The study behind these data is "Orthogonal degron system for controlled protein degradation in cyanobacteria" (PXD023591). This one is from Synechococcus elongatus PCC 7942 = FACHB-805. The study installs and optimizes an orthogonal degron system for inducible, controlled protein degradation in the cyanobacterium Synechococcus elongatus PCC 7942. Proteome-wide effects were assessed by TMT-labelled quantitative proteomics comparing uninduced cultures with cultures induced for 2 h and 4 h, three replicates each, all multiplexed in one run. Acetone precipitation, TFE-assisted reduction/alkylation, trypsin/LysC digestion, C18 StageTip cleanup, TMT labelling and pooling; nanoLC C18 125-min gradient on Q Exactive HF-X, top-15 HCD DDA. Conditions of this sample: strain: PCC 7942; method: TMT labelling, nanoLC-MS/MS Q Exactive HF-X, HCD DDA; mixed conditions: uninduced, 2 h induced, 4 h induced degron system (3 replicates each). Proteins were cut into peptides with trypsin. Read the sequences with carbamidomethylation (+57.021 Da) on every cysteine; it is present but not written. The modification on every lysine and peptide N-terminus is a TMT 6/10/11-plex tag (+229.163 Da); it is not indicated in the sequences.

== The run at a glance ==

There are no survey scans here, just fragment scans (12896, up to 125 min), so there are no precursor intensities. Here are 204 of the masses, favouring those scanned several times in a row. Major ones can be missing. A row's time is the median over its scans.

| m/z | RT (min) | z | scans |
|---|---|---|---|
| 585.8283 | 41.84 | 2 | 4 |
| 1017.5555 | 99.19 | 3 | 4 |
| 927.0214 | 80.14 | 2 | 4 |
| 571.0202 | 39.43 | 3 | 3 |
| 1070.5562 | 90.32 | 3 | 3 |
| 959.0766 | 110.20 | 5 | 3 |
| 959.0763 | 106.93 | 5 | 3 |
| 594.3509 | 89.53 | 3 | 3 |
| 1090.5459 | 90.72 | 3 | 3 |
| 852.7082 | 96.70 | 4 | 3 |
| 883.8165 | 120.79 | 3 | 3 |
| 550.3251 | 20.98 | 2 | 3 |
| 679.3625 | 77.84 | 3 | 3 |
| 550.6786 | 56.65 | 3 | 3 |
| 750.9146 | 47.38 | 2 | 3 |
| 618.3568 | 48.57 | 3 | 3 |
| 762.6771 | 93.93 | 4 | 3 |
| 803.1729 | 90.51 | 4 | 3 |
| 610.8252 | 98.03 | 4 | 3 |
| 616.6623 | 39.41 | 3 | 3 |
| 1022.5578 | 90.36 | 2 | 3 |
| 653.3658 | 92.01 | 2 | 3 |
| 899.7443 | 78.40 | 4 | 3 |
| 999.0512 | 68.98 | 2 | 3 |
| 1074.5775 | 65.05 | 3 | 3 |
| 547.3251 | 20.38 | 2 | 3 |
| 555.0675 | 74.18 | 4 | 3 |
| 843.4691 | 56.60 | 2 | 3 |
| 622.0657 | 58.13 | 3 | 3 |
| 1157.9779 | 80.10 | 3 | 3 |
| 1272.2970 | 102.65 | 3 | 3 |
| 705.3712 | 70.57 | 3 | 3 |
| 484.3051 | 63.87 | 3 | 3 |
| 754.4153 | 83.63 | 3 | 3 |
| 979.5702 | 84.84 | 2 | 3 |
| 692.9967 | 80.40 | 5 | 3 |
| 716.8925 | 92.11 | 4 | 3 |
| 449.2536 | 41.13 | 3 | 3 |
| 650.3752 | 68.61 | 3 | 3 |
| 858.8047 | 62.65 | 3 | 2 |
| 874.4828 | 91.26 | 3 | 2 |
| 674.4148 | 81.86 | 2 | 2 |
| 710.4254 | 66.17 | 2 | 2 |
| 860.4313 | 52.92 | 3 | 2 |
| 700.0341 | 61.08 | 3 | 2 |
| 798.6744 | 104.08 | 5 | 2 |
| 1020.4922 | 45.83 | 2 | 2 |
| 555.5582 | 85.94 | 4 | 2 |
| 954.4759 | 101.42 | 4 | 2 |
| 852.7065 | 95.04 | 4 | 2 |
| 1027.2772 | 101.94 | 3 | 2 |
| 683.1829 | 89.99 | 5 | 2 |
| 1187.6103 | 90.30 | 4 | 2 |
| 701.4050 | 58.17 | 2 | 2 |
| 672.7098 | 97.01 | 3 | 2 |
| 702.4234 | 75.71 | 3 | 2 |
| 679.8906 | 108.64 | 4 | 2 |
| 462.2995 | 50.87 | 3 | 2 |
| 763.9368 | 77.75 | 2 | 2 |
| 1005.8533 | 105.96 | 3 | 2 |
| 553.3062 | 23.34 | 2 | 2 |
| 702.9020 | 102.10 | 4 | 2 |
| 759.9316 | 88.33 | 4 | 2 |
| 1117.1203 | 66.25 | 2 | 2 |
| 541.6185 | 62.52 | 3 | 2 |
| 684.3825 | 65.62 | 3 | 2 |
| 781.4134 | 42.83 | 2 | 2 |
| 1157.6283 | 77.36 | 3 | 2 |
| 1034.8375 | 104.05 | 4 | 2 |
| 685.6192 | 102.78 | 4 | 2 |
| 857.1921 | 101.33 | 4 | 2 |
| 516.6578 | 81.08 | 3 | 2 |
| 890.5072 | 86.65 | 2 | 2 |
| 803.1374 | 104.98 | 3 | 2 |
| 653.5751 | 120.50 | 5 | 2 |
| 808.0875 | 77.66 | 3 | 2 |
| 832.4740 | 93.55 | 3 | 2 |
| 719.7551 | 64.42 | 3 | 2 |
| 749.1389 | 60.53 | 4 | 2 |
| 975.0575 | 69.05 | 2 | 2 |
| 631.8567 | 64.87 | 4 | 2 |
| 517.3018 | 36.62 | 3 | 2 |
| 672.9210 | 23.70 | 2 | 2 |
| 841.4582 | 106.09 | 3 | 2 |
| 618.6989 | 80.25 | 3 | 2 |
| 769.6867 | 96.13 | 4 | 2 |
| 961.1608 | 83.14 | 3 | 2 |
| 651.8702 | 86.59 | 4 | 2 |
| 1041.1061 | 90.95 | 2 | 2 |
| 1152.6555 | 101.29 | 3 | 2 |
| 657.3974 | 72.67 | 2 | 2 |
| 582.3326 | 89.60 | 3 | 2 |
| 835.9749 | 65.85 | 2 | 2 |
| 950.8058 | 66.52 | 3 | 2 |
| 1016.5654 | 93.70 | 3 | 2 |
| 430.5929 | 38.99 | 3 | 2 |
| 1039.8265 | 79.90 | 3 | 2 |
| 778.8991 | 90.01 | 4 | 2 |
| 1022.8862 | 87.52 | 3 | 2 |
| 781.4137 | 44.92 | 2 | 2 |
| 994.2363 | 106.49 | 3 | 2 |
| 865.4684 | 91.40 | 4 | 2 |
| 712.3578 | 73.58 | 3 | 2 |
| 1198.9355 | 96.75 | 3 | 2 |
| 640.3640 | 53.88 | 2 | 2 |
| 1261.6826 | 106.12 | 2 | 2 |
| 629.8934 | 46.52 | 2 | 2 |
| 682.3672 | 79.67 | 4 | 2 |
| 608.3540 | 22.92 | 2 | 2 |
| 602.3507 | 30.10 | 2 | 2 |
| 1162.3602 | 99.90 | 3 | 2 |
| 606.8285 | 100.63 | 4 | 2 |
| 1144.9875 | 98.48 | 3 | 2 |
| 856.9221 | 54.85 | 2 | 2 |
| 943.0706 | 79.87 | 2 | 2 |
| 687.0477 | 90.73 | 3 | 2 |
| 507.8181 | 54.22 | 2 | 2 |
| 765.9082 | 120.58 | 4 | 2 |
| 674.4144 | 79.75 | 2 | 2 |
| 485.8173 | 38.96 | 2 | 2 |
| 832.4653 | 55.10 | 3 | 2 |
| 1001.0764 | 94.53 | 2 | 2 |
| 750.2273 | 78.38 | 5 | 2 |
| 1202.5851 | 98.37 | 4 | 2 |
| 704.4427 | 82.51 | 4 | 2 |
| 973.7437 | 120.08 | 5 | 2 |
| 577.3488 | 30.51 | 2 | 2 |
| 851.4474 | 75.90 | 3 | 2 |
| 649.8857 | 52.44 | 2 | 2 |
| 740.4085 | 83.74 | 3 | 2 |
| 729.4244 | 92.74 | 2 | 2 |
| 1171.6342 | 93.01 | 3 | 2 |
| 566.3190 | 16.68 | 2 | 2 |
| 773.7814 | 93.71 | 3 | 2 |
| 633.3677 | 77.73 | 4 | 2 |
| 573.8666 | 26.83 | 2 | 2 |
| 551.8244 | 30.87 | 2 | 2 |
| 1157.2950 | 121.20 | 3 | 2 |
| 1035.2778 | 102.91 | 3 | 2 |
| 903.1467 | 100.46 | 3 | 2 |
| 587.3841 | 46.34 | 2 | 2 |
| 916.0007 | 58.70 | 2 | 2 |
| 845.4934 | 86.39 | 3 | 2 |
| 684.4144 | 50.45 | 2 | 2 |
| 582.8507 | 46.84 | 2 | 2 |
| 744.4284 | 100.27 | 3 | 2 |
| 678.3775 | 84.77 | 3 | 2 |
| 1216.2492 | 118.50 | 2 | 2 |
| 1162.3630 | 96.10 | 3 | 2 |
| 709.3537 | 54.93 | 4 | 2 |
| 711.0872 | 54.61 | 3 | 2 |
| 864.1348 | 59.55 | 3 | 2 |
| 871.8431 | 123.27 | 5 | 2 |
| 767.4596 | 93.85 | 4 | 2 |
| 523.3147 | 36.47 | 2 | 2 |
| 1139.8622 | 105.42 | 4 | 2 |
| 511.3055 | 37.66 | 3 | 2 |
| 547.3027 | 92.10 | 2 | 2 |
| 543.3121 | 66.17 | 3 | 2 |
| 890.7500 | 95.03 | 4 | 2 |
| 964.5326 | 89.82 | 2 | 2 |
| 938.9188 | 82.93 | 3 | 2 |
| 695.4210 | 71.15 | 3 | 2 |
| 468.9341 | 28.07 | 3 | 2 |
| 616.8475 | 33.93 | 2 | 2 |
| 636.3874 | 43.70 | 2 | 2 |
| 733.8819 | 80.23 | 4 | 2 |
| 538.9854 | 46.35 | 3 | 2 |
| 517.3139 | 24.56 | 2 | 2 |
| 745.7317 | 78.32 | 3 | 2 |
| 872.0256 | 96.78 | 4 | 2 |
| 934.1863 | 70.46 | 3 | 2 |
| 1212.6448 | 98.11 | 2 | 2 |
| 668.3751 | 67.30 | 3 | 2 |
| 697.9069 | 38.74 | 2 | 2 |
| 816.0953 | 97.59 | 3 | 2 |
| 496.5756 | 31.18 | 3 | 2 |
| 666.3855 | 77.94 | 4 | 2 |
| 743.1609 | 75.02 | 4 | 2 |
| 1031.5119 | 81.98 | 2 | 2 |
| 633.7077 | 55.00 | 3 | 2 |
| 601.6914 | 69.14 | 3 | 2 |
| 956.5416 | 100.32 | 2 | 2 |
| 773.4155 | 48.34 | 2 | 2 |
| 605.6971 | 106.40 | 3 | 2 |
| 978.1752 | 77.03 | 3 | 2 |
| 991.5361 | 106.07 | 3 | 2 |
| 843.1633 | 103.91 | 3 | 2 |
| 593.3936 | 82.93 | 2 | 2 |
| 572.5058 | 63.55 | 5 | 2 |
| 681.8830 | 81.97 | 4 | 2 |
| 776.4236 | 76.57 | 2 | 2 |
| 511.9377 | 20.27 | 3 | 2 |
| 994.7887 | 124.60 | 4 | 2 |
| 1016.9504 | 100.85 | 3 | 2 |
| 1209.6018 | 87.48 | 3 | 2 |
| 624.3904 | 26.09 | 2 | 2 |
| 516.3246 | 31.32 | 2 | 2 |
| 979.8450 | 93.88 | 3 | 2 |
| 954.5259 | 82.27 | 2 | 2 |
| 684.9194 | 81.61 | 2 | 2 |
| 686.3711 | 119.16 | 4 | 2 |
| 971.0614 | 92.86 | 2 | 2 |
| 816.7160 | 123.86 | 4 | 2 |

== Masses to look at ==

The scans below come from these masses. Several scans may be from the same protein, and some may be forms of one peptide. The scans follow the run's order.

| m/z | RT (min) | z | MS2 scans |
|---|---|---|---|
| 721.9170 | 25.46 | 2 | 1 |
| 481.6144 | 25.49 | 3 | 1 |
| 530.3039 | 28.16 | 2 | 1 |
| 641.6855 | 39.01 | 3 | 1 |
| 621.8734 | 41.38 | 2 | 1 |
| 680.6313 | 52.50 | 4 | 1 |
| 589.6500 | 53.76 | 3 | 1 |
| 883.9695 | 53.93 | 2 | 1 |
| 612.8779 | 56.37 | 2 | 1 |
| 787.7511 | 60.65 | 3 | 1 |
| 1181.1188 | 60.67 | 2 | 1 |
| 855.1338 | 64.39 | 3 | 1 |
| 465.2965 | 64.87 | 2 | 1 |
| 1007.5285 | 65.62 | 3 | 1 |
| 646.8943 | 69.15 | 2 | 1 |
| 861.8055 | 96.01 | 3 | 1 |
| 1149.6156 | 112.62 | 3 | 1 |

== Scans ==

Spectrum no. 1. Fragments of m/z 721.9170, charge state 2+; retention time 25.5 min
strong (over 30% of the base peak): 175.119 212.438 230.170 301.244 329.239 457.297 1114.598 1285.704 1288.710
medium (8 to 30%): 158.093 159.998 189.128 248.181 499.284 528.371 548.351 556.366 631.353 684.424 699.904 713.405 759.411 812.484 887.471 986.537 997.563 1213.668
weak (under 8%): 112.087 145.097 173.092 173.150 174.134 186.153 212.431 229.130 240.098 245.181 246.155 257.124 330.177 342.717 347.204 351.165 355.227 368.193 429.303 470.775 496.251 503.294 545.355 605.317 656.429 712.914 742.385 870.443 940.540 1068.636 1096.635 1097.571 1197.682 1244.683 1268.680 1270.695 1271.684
Peak annotations: 112.087 = imm. R-NH3; 145.097 = int. TA-CO; 158.093 = y1-NH3+; 173.092 = int. TA; 175.119 = y1+; 229.130 = y2-NH3+; 230.170 = tag ion; 246.155 = y2+; 257.124 = int. QQ; 301.244 = a1+; 329.239 = b1+; 330.177 = y3-NH3+; 347.204 = y3+; 429.303 = a2+; 457.297 = b2+; 503.294 = y5+; 528.371 = a3+; 556.366 = b3+; 631.353 = y6+; 656.429 = a4+; 684.424 = b4+; 712.914 = precursor-H2O++; 713.405 = precursor-NH3++; 742.385 = y7-NH3+; 759.411 = y7+; 812.484 = b5+; 870.443 = y8-NH3+; 887.471 = y8+; 940.540 = b6+; 986.537 = y9+; 997.563 = b7+; 1068.636 = a8+; 1096.635 = b8+; 1097.571 = y10-NH3+; 1114.598 = y10+; 1197.682 = b9+
Peptide candidates:
1. VQVQQQGVTAR (very high)

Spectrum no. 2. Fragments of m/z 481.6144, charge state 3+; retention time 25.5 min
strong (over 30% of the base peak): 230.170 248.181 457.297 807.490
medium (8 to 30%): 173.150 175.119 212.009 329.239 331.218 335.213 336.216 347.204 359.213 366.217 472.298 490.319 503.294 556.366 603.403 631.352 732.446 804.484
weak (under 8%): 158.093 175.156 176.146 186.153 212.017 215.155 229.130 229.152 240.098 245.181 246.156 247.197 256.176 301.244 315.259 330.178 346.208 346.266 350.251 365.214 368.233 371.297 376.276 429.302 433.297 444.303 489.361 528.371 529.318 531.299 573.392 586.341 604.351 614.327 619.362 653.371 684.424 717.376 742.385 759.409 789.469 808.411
The same neutral mass as scan 1, at another charge and at about the same time. Shared peaks include that scan's b3+, b4+, y1+, y2+, y3+, y5+, y6+ and y7+.
Peak annotations: 158.093 = y1-NH3+; 175.119 = y1+; 229.130 = y2-NH3+; 230.170 = tag ion; 246.156 = y2+; 301.244 = a1+; 329.239 = b1+; 330.178 = y3-NH3+; 347.204 = y3+; 429.302 = a2+; 457.297 = b2+; 503.294 = y5+; 528.371 = a3+; 556.366 = b3+; 614.327 = y6-NH3+; 631.352 = y6+; 684.424 = b4+; 742.385 = y7-NH3+; 759.409 = y7+
Peptide candidates:
1. VQVQQQGVTAR (very high)

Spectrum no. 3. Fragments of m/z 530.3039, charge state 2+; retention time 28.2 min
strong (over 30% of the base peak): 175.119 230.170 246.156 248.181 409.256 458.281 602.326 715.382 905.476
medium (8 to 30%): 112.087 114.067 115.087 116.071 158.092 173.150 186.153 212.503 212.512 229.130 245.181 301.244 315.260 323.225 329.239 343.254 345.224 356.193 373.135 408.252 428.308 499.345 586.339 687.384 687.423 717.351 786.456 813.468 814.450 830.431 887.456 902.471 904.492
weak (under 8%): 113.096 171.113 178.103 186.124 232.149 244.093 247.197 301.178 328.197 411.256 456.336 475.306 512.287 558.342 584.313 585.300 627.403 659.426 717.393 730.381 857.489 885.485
Peak annotations: 112.087 = imm. R-NH3; 158.092 = y1-NH3+; 171.113 = int. VA; 175.119 = y1+; 229.130 = y2-NH3+; 230.170 = tag ion; 244.093 = int. DQ; 246.156 = y2+; 315.260 = a1+; 328.197 = y3-NH3+; 343.254 = b1+; 345.224 = y3+; 373.135 = int. DQE; 458.281 = b2+; 558.342 = a3+; 584.313 = y5-H2O+; 585.300 = y5-NH3+; 586.339 = b3+; 602.326 = y5+; 687.384 = a4+; 715.382 = b4+; 717.351 = y6+; 786.456 = a5+; 814.450 = b5+; 857.489 = a6+; 885.485 = b6+
Peptide candidates:
1. LDQEVAR (very high)
Probable co-eluting peptide: VVAQADAR/2 at m/z 529.81, with 428.308 = b2+; 499.345 = b3+; 627.403 = b4+; 730.381 = y7+; 813.468 = b6+

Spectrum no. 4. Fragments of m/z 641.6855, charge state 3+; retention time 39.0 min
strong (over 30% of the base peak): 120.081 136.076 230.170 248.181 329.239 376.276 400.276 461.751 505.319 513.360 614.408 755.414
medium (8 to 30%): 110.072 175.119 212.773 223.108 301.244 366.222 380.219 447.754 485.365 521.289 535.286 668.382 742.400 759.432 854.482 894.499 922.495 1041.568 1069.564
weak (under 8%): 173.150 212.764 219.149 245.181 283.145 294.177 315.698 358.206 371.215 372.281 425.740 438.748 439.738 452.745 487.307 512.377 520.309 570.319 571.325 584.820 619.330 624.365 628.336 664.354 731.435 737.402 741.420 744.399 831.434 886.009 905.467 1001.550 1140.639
Peak annotations: 120.081 = imm. F; 136.076 = imm. Y; 230.170 = tag ion; 294.177 = b3++; 371.215 = b5-H2O++; 376.276 = y1+; 380.219 = b5++; 452.745 = b6-H2O++; 461.751 = b6++; 487.307 = y2-H2O+; 505.319 = y2+; 535.286 = b7++; 570.319 = b3-NH3+; 584.820 = b8++; 619.330 = b9-H2O++; 628.336 = b9++; 668.382 = y3+; 731.435 = a5+; 737.402 = y4-H2O+; 741.420 = b5-H2O+; 742.400 = b5-NH3+; 755.414 = y4+; 759.432 = b5+; 854.482 = y5+; 894.499 = a6+; 905.467 = b6-NH3+; 922.495 = b6+; 1001.550 = y6+; 1041.568 = a7+; 1069.564 = b7+
Peptide candidates:
1. RSNATYFVSYEK (very high)

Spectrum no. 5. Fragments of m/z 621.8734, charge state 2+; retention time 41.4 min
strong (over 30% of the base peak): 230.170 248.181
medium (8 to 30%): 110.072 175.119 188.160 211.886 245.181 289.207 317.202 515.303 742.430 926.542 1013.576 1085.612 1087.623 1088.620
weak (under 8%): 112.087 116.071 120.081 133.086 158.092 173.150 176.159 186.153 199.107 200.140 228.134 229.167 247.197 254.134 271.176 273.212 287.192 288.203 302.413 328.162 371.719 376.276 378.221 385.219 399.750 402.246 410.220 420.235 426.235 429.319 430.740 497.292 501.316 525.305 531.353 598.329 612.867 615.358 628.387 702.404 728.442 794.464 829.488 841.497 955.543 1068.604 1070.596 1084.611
Peak annotations: 112.087 = imm. R-NH3; 158.092 = y1-NH3+; 175.119 = y1+; 230.170 = tag ion; 271.176 = y2-NH3+; 288.203 = y2+; 289.207 = a1+; 317.202 = b1+; 328.162 = int. NVN; 385.219 = y3-NH3+; 402.246 = y3+; 426.235 = int. PTIN; 497.292 = b3-H2O+; 501.316 = y4+; 515.303 = b3+; 525.305 = int. PTINV; 598.329 = y5-NH3+; 612.867 = precursor-H2O++; 615.358 = y5+; 628.387 = b4+; 728.442 = y6+; 742.430 = b5+; 829.488 = y7+; 841.497 = b6+; 926.542 = y8+; 955.543 = b7+
Peptide candidates:
1. SPTINVNIR (very high)

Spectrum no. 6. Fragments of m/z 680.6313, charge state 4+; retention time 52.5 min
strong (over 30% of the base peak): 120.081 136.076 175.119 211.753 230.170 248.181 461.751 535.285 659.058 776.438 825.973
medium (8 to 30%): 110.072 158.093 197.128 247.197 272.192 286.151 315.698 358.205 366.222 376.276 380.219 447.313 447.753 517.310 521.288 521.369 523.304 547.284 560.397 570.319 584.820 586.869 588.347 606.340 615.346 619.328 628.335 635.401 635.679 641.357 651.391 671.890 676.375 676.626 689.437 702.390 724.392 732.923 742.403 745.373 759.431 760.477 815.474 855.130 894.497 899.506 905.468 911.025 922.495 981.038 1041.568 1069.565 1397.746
Against scan 4, this peptide measures about 796.46 Da heavier. The peaks in common include scan 4's b5+, b5++, b6+, b6++, b7+, b7++, b8++ and b9++.
Peak annotations: 120.081 = imm. F; 136.076 = imm. Y; 158.093 = y1-NH3+; 175.119 = y1+; 230.170 = tag ion; 286.151 = y2-NH3+; 380.219 = b5++; 461.751 = b6++; 517.310 = y4+; 535.285 = b7++; 570.319 = b3-NH3+; 584.820 = b8++; 586.869 = y8++; 588.347 = y5+; 619.328 = b9-H2O++; 628.335 = b9++; 635.679 = b12+++; 641.357 = b4-NH3+; 651.391 = y9++; 676.375 = precursor-NH3++++; 676.626 = precursor-NH3++++ 13C; 702.390 = y6+; 732.923 = y10++; 742.403 = b5-NH3+; 759.431 = b5+; 776.438 = y11++; 815.474 = y7+; 825.973 = y12++; 894.497 = a6+; 899.506 = y13++; 905.468 = b6-NH3+; 922.495 = b6+; 981.038 = y14++; 1041.568 = a7+; 1069.565 = b7+
Peptide candidates:
1. RSNATYFVSYEKLNATLQR (very high)

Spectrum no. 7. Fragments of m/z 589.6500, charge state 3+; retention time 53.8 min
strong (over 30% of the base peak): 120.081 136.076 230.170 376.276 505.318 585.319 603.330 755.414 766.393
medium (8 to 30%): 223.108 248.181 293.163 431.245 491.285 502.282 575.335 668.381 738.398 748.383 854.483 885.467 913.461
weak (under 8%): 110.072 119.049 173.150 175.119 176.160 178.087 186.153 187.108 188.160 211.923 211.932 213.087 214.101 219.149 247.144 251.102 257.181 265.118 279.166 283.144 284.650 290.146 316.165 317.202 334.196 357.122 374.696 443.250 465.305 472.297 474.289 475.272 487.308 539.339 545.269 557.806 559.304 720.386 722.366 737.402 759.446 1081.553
Relative to scan 4, the neutral mass is about 156.11 Da lighter. The peaks in common include scan 4's y1+, y2+, y3+, y4+ and y5+. Moved by the same mass: that scan's b5+ to 603.330 (b4+ here), b6+ to 766.393 (b5+ here), b7+ to 913.461 (b6+ here).
Peak annotations: 120.081 = imm. F; 136.076 = imm. Y; 187.108 = int. VS; 219.149 = int. FV-CO; 223.108 = int. SY-CO; 230.170 = tag ion; 247.144 = int. FV; 251.102 = int. SY; 265.118 = int. TY; 317.202 = b1+; 376.276 = y1+; 431.245 = b2+; 474.289 = a3+; 487.308 = y2-H2O+; 502.282 = b3+; 505.318 = y2+; 575.335 = a4+; 585.319 = b4-H2O+; 603.330 = b4+; 668.381 = y3+; 737.402 = y4-H2O+; 738.398 = a5+; 748.383 = b5-H2O+; 755.414 = y4+; 766.393 = b5+; 854.483 = y5+; 885.467 = a6+; 913.461 = b6+; 1081.553 = b8-H2O+
Peptide candidates:
1. SNATYFVSYEK (very high)

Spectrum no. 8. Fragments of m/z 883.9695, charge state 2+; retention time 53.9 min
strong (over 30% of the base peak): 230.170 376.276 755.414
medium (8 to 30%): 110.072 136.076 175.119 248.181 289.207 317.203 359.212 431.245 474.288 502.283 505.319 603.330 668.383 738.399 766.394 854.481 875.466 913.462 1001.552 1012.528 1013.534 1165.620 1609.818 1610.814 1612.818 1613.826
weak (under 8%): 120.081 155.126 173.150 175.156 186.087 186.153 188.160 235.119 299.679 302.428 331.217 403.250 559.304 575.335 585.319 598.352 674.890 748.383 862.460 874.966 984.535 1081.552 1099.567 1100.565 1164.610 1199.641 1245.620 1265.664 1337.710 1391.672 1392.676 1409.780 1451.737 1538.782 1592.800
The same neutral mass as scan 7, in a different charge state and at about the same time. The peaks in common include scan 7's b4+, b5+, b6+, y1+, y2+, y3+, y4+ and y5+.
Peak annotations: 120.081 = imm. F; 136.076 = imm. Y; 186.087 = int. NA; 230.170 = tag ion; 289.207 = a1+; 317.203 = b1+; 376.276 = y1+; 403.250 = a2+; 431.245 = b2+; 474.288 = a3+; 502.283 = b3+; 505.319 = y2+; 575.335 = a4+; 585.319 = b4-H2O+; 603.330 = b4+; 668.383 = y3+; 738.399 = a5+; 748.383 = b5-H2O+; 755.414 = y4+; 766.394 = b5+; 854.481 = y5+; 874.966 = precursor-H2O++; 875.466 = precursor-NH3++; 913.462 = b6+; 984.535 = a7+; 1001.552 = y6+; 1012.528 = b7+; 1013.534 = b7+ 13C; 1081.552 = b8-H2O+; 1099.567 = b8+; 1100.565 = b8+ 13C; 1164.610 = y7+; 1165.620 = y7+ 13C; 1265.664 = y8+; 1391.672 = b10+
Peptide candidates:
1. SNATYFVSYEK (very high)

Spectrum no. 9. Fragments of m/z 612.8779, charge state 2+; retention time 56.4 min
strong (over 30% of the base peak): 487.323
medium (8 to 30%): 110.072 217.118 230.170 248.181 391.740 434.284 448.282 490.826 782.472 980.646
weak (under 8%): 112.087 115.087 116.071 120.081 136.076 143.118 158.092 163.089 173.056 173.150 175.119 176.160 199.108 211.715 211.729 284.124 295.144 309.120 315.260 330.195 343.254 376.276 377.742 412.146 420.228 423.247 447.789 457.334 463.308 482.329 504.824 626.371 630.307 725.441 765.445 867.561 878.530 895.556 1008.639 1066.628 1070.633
Peak annotations: 112.087 = imm. R-NH3; 199.108 = y2-H2O+; 217.118 = y2+; 230.170 = tag ion; 284.124 = int. PGE; 315.260 = a1+; 343.254 = b1+; 391.740 = b5++; 448.282 = b6++; 482.329 = b2-NH3+; 504.824 = b7++; 765.445 = b5-NH3+; 782.472 = b5+; 867.561 = a6+; 878.530 = b6-NH3+; 895.556 = b6+; 980.646 = a7+; 1008.639 = b7+
Peptide candidates:
1. LRPGELIPT (high)

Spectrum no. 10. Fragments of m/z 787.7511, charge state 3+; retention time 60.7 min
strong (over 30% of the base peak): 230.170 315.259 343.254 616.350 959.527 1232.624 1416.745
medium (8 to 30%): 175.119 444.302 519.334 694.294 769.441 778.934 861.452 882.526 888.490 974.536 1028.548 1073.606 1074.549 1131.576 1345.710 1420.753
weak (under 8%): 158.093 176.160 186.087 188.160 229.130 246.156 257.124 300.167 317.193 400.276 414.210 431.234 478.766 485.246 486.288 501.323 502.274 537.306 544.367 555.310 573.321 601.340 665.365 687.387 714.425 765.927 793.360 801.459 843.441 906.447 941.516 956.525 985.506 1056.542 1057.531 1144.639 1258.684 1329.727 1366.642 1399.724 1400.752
Peak annotations: 158.093 = y1-NH3+; 175.119 = y1+; 230.170 = tag ion; 486.288 = b3+; 555.310 = b4-H2O+; 573.321 = b4+; 694.294 = y7+; 769.441 = b6+; 793.360 = y8+; 882.526 = b7+; 906.447 = y9+; 1366.642 = y15+
Peptide candidates:
1. NAASPVLIGSTGSALVGTCGGSR (high)
Probable co-eluting peptide: ITGNASSIVANAAR/2 at m/z 787.45, with 246.156 = y2+; 317.193 = y3+; 431.234 = y4+; 444.302 = b2+; 501.323 = b3+; 502.274 = y5+; 601.340 = y6+; 714.425 = y7+; 801.459 = y8+; 888.490 = y9+; 959.527 = y10+

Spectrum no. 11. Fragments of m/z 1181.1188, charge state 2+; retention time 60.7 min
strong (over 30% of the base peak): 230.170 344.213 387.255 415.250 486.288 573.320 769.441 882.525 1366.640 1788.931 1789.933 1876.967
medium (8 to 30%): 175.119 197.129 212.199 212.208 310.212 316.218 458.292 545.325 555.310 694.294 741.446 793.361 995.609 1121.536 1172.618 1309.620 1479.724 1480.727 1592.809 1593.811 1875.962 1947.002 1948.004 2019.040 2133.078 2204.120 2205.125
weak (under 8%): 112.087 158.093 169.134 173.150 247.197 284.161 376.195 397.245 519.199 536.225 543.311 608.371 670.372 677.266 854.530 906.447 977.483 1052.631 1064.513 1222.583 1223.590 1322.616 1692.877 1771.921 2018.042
Same neutral mass as scan 10, at another charge and at about the same time. Shared peaks include that scan's b4+, b6+, b7+, y1+, y7+, y8+, y9+ and y15+.
Peak annotations: 112.087 = imm. R-NH3; 158.093 = y1-NH3+; 169.134 = int. PV-CO; 175.119 = y1+; 197.129 = int. PV; 230.170 = tag ion; 284.161 = int. SPV; 310.212 = int. PVL; 316.218 = a1+; 344.213 = b1+; 376.195 = y4+; 387.255 = a2+; 397.245 = int. SPVL; 415.250 = b2+; 458.292 = a3+; 486.288 = b3+; 519.199 = y5-NH3+; 536.225 = y5+; 545.325 = a4+; 555.310 = b4-H2O+; 573.320 = b4+; 670.372 = b5+; 677.266 = y7-NH3+; 694.294 = y7+; 741.446 = a6+; 769.441 = b6+; 793.361 = y8+; 854.530 = a7+; 882.525 = b7+; 906.447 = y9+; 977.483 = y10+; 995.609 = b8+; 1052.631 = b9+; 1064.513 = y11+; 1121.536 = y12+; 1172.618 = precursor-NH3++; 1222.583 = y13+; 1223.590 = y13+ 13C; 1309.620 = y14+; 1366.640 = y15+; 1479.724 = y16+; 1480.727 = y16+ 13C; 1592.809 = y17+; 1593.811 = y17+ 13C; 1788.931 = y19+; 1789.933 = y19+ 13C; 1875.962 = y20+; 1876.967 = y20+ 13C; 1947.002 = y21+; 1948.004 = y21+ 13C; 2018.042 = y22+
Peptide candidates:
1. NAASPVLIGSTGSALVGTCGGSR (very high)

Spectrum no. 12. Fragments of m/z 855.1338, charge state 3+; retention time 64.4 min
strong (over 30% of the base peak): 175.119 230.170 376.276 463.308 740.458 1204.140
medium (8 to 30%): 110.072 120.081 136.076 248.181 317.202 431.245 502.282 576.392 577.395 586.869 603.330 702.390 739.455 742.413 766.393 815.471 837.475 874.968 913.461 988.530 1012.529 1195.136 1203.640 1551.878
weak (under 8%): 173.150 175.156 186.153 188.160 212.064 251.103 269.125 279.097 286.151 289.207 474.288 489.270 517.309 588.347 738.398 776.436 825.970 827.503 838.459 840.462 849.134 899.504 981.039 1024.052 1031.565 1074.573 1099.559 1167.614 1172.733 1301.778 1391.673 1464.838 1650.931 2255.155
Compared with scan 6, the neutral mass is about 156.12 Da lighter. Recurring here: scan 6's y5+, y6+, y7+, y8++, y11++, y12++, y13++ and y14++. Moved by the same mass: scan 6's b6+ to 766.393 (b5+ here), b7+ to 913.461 (b6+ here).
Peak annotations: 120.081 = imm. F; 136.076 = imm. Y; 175.119 = y1+; 230.170 = tag ion; 251.103 = int. SY; 286.151 = y2-NH3+; 289.207 = a1+; 317.202 = b1+; 431.245 = b2+; 474.288 = a3+; 502.282 = b3+; 517.309 = y4+; 586.869 = y8++; 588.347 = y5+; 603.330 = b4+; 702.390 = y6+; 738.398 = a5+; 766.393 = b5+; 776.436 = y11++; 815.471 = y7+; 825.970 = y12++; 849.134 = precursor-H2O+++; 874.968 = b11++; 899.504 = y13++; 913.461 = b6+; 981.039 = y14++; 988.530 = b13++; 1012.529 = b7+; 1024.052 = b14++; 1031.565 = y15++; 1074.573 = b15++; 1099.559 = b8+; 1172.733 = y8+; 1195.136 = b17++; 1301.778 = y9+; 1391.673 = b10+; 1464.838 = y10+; 1551.878 = y11+; 1650.931 = y12+
Peptide candidates:
1. SNATYFVSYEKLNATLQR (very high)

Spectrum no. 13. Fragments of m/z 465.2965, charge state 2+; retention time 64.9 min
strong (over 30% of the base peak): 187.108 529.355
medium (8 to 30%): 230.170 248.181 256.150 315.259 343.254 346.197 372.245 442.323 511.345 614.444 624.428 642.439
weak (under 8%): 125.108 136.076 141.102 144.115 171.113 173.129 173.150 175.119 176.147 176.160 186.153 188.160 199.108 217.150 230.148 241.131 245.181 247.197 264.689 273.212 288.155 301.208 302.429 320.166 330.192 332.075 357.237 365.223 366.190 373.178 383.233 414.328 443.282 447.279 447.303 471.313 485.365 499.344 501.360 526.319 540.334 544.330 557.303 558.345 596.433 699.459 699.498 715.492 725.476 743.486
Peak annotations: 171.113 = int. TP-CO; 187.108 = y2+; 199.108 = int. TP; 230.170 = tag ion; 288.155 = y3+; 315.259 = a1+; 343.254 = b1+; 383.233 = y4-H2O+; 414.328 = a2+; 442.323 = b2+; 501.360 = a3+; 511.345 = b3-H2O+; 529.355 = b3+; 614.444 = a4+; 624.428 = b4-H2O+; 642.439 = b4+; 715.492 = a5+; 725.476 = b5-H2O+; 743.486 = b5+
Peptide candidates:
1. IVSITPA (high)

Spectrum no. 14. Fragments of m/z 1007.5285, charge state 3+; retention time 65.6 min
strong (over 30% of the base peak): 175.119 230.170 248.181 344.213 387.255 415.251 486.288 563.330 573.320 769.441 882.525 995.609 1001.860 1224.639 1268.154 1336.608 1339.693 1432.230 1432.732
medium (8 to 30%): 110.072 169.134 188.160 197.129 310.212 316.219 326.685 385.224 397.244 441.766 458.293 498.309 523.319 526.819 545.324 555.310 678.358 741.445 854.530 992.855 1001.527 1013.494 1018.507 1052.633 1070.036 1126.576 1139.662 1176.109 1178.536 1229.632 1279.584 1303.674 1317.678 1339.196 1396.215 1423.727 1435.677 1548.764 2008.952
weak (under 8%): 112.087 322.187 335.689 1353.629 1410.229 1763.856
Against scan 10, this peptide measures about 659.33 Da heavier. Shared peaks include that scan's b3+, b4+, b6+, b7+ and y1+. Moved by the same mass: scan 10's y7+ to 1353.629 (y12+ here).
Peak annotations: 112.087 = imm. R-NH3; 169.134 = int. PV-CO; 175.119 = y1+; 197.129 = int. PV; 230.170 = tag ion; 310.212 = int. PVL; 316.219 = a1+; 322.187 = y2+; 344.213 = b1+; 387.255 = a2+; 397.244 = b2-H2O+; 415.251 = b2+; 458.293 = a3+; 486.288 = b3+; 545.324 = a4+; 555.310 = b4-H2O+; 563.330 = y4+; 573.320 = b4+; 678.358 = y5+; 741.445 = a6+; 769.441 = b6+; 854.530 = a7+; 882.525 = b7+; 995.609 = b8+; 1001.527 = precursor-H2O+++; 1001.860 = precursor-NH3+++; 1013.494 = y20++; 1018.507 = y9-NH3+; 1052.633 = b9+; 1070.036 = y21++; 1126.576 = y22++; 1139.662 = b10+; 1176.109 = y23++; 1178.536 = y10-NH3+; 1224.639 = y24++; 1229.632 = b24++; 1268.154 = y25++; 1279.584 = y11-NH3+; 1303.674 = y26++; 1336.608 = y12-NH3+; 1339.196 = y27++; 1339.693 = y27++ 13C; 1353.629 = y12+; 1423.727 = b27++; 1435.677 = y13-NH3+; 1548.764 = y14-NH3+; 1763.856 = y17-NH3+; 2008.952 = y20-NH3+
Peptide candidates:
1. NAASPVLIGSTGSALVGTCGGSRDQLFR (very high)

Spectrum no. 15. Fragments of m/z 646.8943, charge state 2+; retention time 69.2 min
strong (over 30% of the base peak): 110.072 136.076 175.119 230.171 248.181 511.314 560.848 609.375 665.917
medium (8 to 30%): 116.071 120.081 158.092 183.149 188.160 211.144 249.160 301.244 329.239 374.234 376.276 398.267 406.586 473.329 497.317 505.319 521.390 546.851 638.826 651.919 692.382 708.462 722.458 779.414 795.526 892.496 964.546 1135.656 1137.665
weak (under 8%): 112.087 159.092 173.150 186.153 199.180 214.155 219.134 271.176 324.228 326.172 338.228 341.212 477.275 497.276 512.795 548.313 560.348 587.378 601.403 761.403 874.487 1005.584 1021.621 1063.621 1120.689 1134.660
Peak annotations: 112.087 = imm. R-NH3; 120.081 = imm. F; 158.092 = y1-NH3+; 175.119 = y1+; 230.171 = tag ion; 271.176 = y2-NH3+; 301.244 = a1+; 329.239 = b1+; 601.403 = y5+; 692.382 = b4+; 761.403 = b5-H2O+; 779.414 = b5+; 874.487 = b6-H2O+; 892.496 = b6+; 964.546 = y8+; 1005.584 = b7+
Peptide candidates:
1. VFSESILLR (very high)

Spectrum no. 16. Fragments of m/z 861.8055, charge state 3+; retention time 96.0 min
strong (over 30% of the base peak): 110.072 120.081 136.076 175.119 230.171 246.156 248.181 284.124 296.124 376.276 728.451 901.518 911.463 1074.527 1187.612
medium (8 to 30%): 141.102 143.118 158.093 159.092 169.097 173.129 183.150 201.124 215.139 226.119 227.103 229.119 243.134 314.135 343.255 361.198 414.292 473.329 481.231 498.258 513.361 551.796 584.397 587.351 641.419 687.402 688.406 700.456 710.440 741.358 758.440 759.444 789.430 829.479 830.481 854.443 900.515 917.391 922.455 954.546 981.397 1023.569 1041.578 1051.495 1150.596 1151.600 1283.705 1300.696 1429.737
Peak annotations: 110.072 = imm. H; 136.076 = imm. Y; 158.093 = y1-NH3+; 159.092 = imm. W; 173.129 = int. SL-CO; 175.119 = y1+; 201.124 = int. SL; 215.139 = int. LE-CO; 227.103 = int. PE; 230.171 = tag ion; 243.134 = int. LE; 296.124 = int. SPE-H2O; 314.135 = int. SPE; 343.255 = b1+; 361.198 = y2+; 414.292 = b2+; 481.231 = y3-NH3+; 498.258 = y3+; 513.361 = b3+; 584.397 = b4+; 641.419 = b5+; 700.456 = a6+; 710.440 = b6-H2O+; 728.451 = b6+; 741.358 = y5+; 854.443 = y6+; 911.463 = y7+; 954.546 = b8+; 1023.569 = b9-H2O+; 1041.578 = b9+; 1074.527 = y8+; 1187.612 = y9+; 1283.705 = b11+; 1300.696 = y10+; 1429.737 = y11+
Peptide candidates:
1. LAVAGSPESLELLYGLGWHWR (very high)

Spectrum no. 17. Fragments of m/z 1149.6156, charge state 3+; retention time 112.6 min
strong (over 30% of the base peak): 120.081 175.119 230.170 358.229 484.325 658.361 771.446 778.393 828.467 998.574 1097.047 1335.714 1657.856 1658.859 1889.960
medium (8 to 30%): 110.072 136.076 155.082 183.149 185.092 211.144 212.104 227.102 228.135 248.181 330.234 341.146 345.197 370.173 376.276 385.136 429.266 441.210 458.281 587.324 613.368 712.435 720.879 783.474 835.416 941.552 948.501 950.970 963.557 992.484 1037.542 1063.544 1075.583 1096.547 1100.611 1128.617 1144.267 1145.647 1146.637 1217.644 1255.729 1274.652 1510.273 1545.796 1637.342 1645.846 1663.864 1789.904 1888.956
Peak annotations: 120.081 = imm. F; 136.076 = imm. Y; 175.119 = y1+; 230.170 = tag ion; 330.234 = a1+; 358.229 = b1+; 370.173 = y3-NH3+; 429.266 = b2+; 778.393 = b5+; 835.416 = b6+; 948.501 = b7+; 1096.547 = b17++; 1097.047 = b17++ 13C; 1255.729 = y11+; 1645.846 = y14-NH3+; 1888.956 = y16+; 1889.960 = y16+ 13C
Peptide candidates:
1. QASFDGINLNLRPEEYDLLELLLSSPDR (high)

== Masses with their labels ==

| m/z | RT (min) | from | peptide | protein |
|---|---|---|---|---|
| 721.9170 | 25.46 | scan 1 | VQVQQQGVTAR | Phycobilisome rod linker polypeptide (Q31PE0) |
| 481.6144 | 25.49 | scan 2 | VQVQQQGVTAR | Phycobilisome rod linker polypeptide (Q31PE0) |
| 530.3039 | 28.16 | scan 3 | LDQEVAR | Phycobilisome rod linker polypeptide (Q31PE0) |
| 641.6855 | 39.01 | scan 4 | RSNATYFVSYEK | Phycobilisome rod linker polypeptide (Q31PE0) |
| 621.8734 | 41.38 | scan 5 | SPTINVNIR | Ycf34 (Q31N79) |
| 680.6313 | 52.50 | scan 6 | RSNATYFVSYEKLNATLQR | Phycobilisome rod linker polypeptide (Q31PE0) |
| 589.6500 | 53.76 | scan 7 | SNATYFVSYEK | Phycobilisome rod linker polypeptide (Q31PE0) |
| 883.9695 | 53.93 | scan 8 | SNATYFVSYEK | Phycobilisome rod linker polypeptide (Q31PE0) |
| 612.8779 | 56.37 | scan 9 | LRPGELIPT | Ycf34 (Q31N79) |
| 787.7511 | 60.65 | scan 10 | NAASPVLIGSTGSALVGTCGGSR | Phycobilisome rod linker polypeptide (Q31PE0) |
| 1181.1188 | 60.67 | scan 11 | NAASPVLIGSTGSALVGTCGGSR | Phycobilisome rod linker polypeptide (Q31PE0) |
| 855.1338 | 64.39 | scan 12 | SNATYFVSYEKLNATLQR | Phycobilisome rod linker polypeptide (Q31PE0) |
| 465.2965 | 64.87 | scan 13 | IVSITPA | Phycobilisome rod linker polypeptide (Q31PE0) |
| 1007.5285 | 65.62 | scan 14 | NAASPVLIGSTGSALVGTCGGSRDQLFR | Phycobilisome rod linker polypeptide (Q31PE0) |
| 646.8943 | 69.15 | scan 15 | VFSESILLR | Response regulator receiver modulated diguanylate cyclase (Q31RY6) |
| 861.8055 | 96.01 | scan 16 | LAVAGSPESLELLYGLGWHWR | Response regulator receiver modulated diguanylate cyclase (Q31RY6) |
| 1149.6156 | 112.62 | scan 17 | QASFDGINLNLRPEEYDLLELLLSSPDR | Response regulator receiver modulated diguanylate cyclase (Q31RY6) |

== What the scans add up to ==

- Scans 1, 2, 3, 4, 6, 7, 8, 10, 11, 12, 13 and 14: 9 peptides of Phycobilisome rod linker polypeptide (Synpcc7942_1049, Q31PE0). These scans cover residues 189-234, 241-259 and 267-273 of its 273 residues.
- Scans 5 and 9: 2 peptides of Ycf34 (Synpcc7942_1460, Q31N79). These scans cover residues 38-46 and 77-85 of its 85 residues.
- Scans 15, 16 and 17: 3 peptides of Response regulator receiver modulated diguanylate cyclase (Synpcc7942_0151, Q31RY6). These scans cover residues 147-183 and 208-228 of its 796 residues.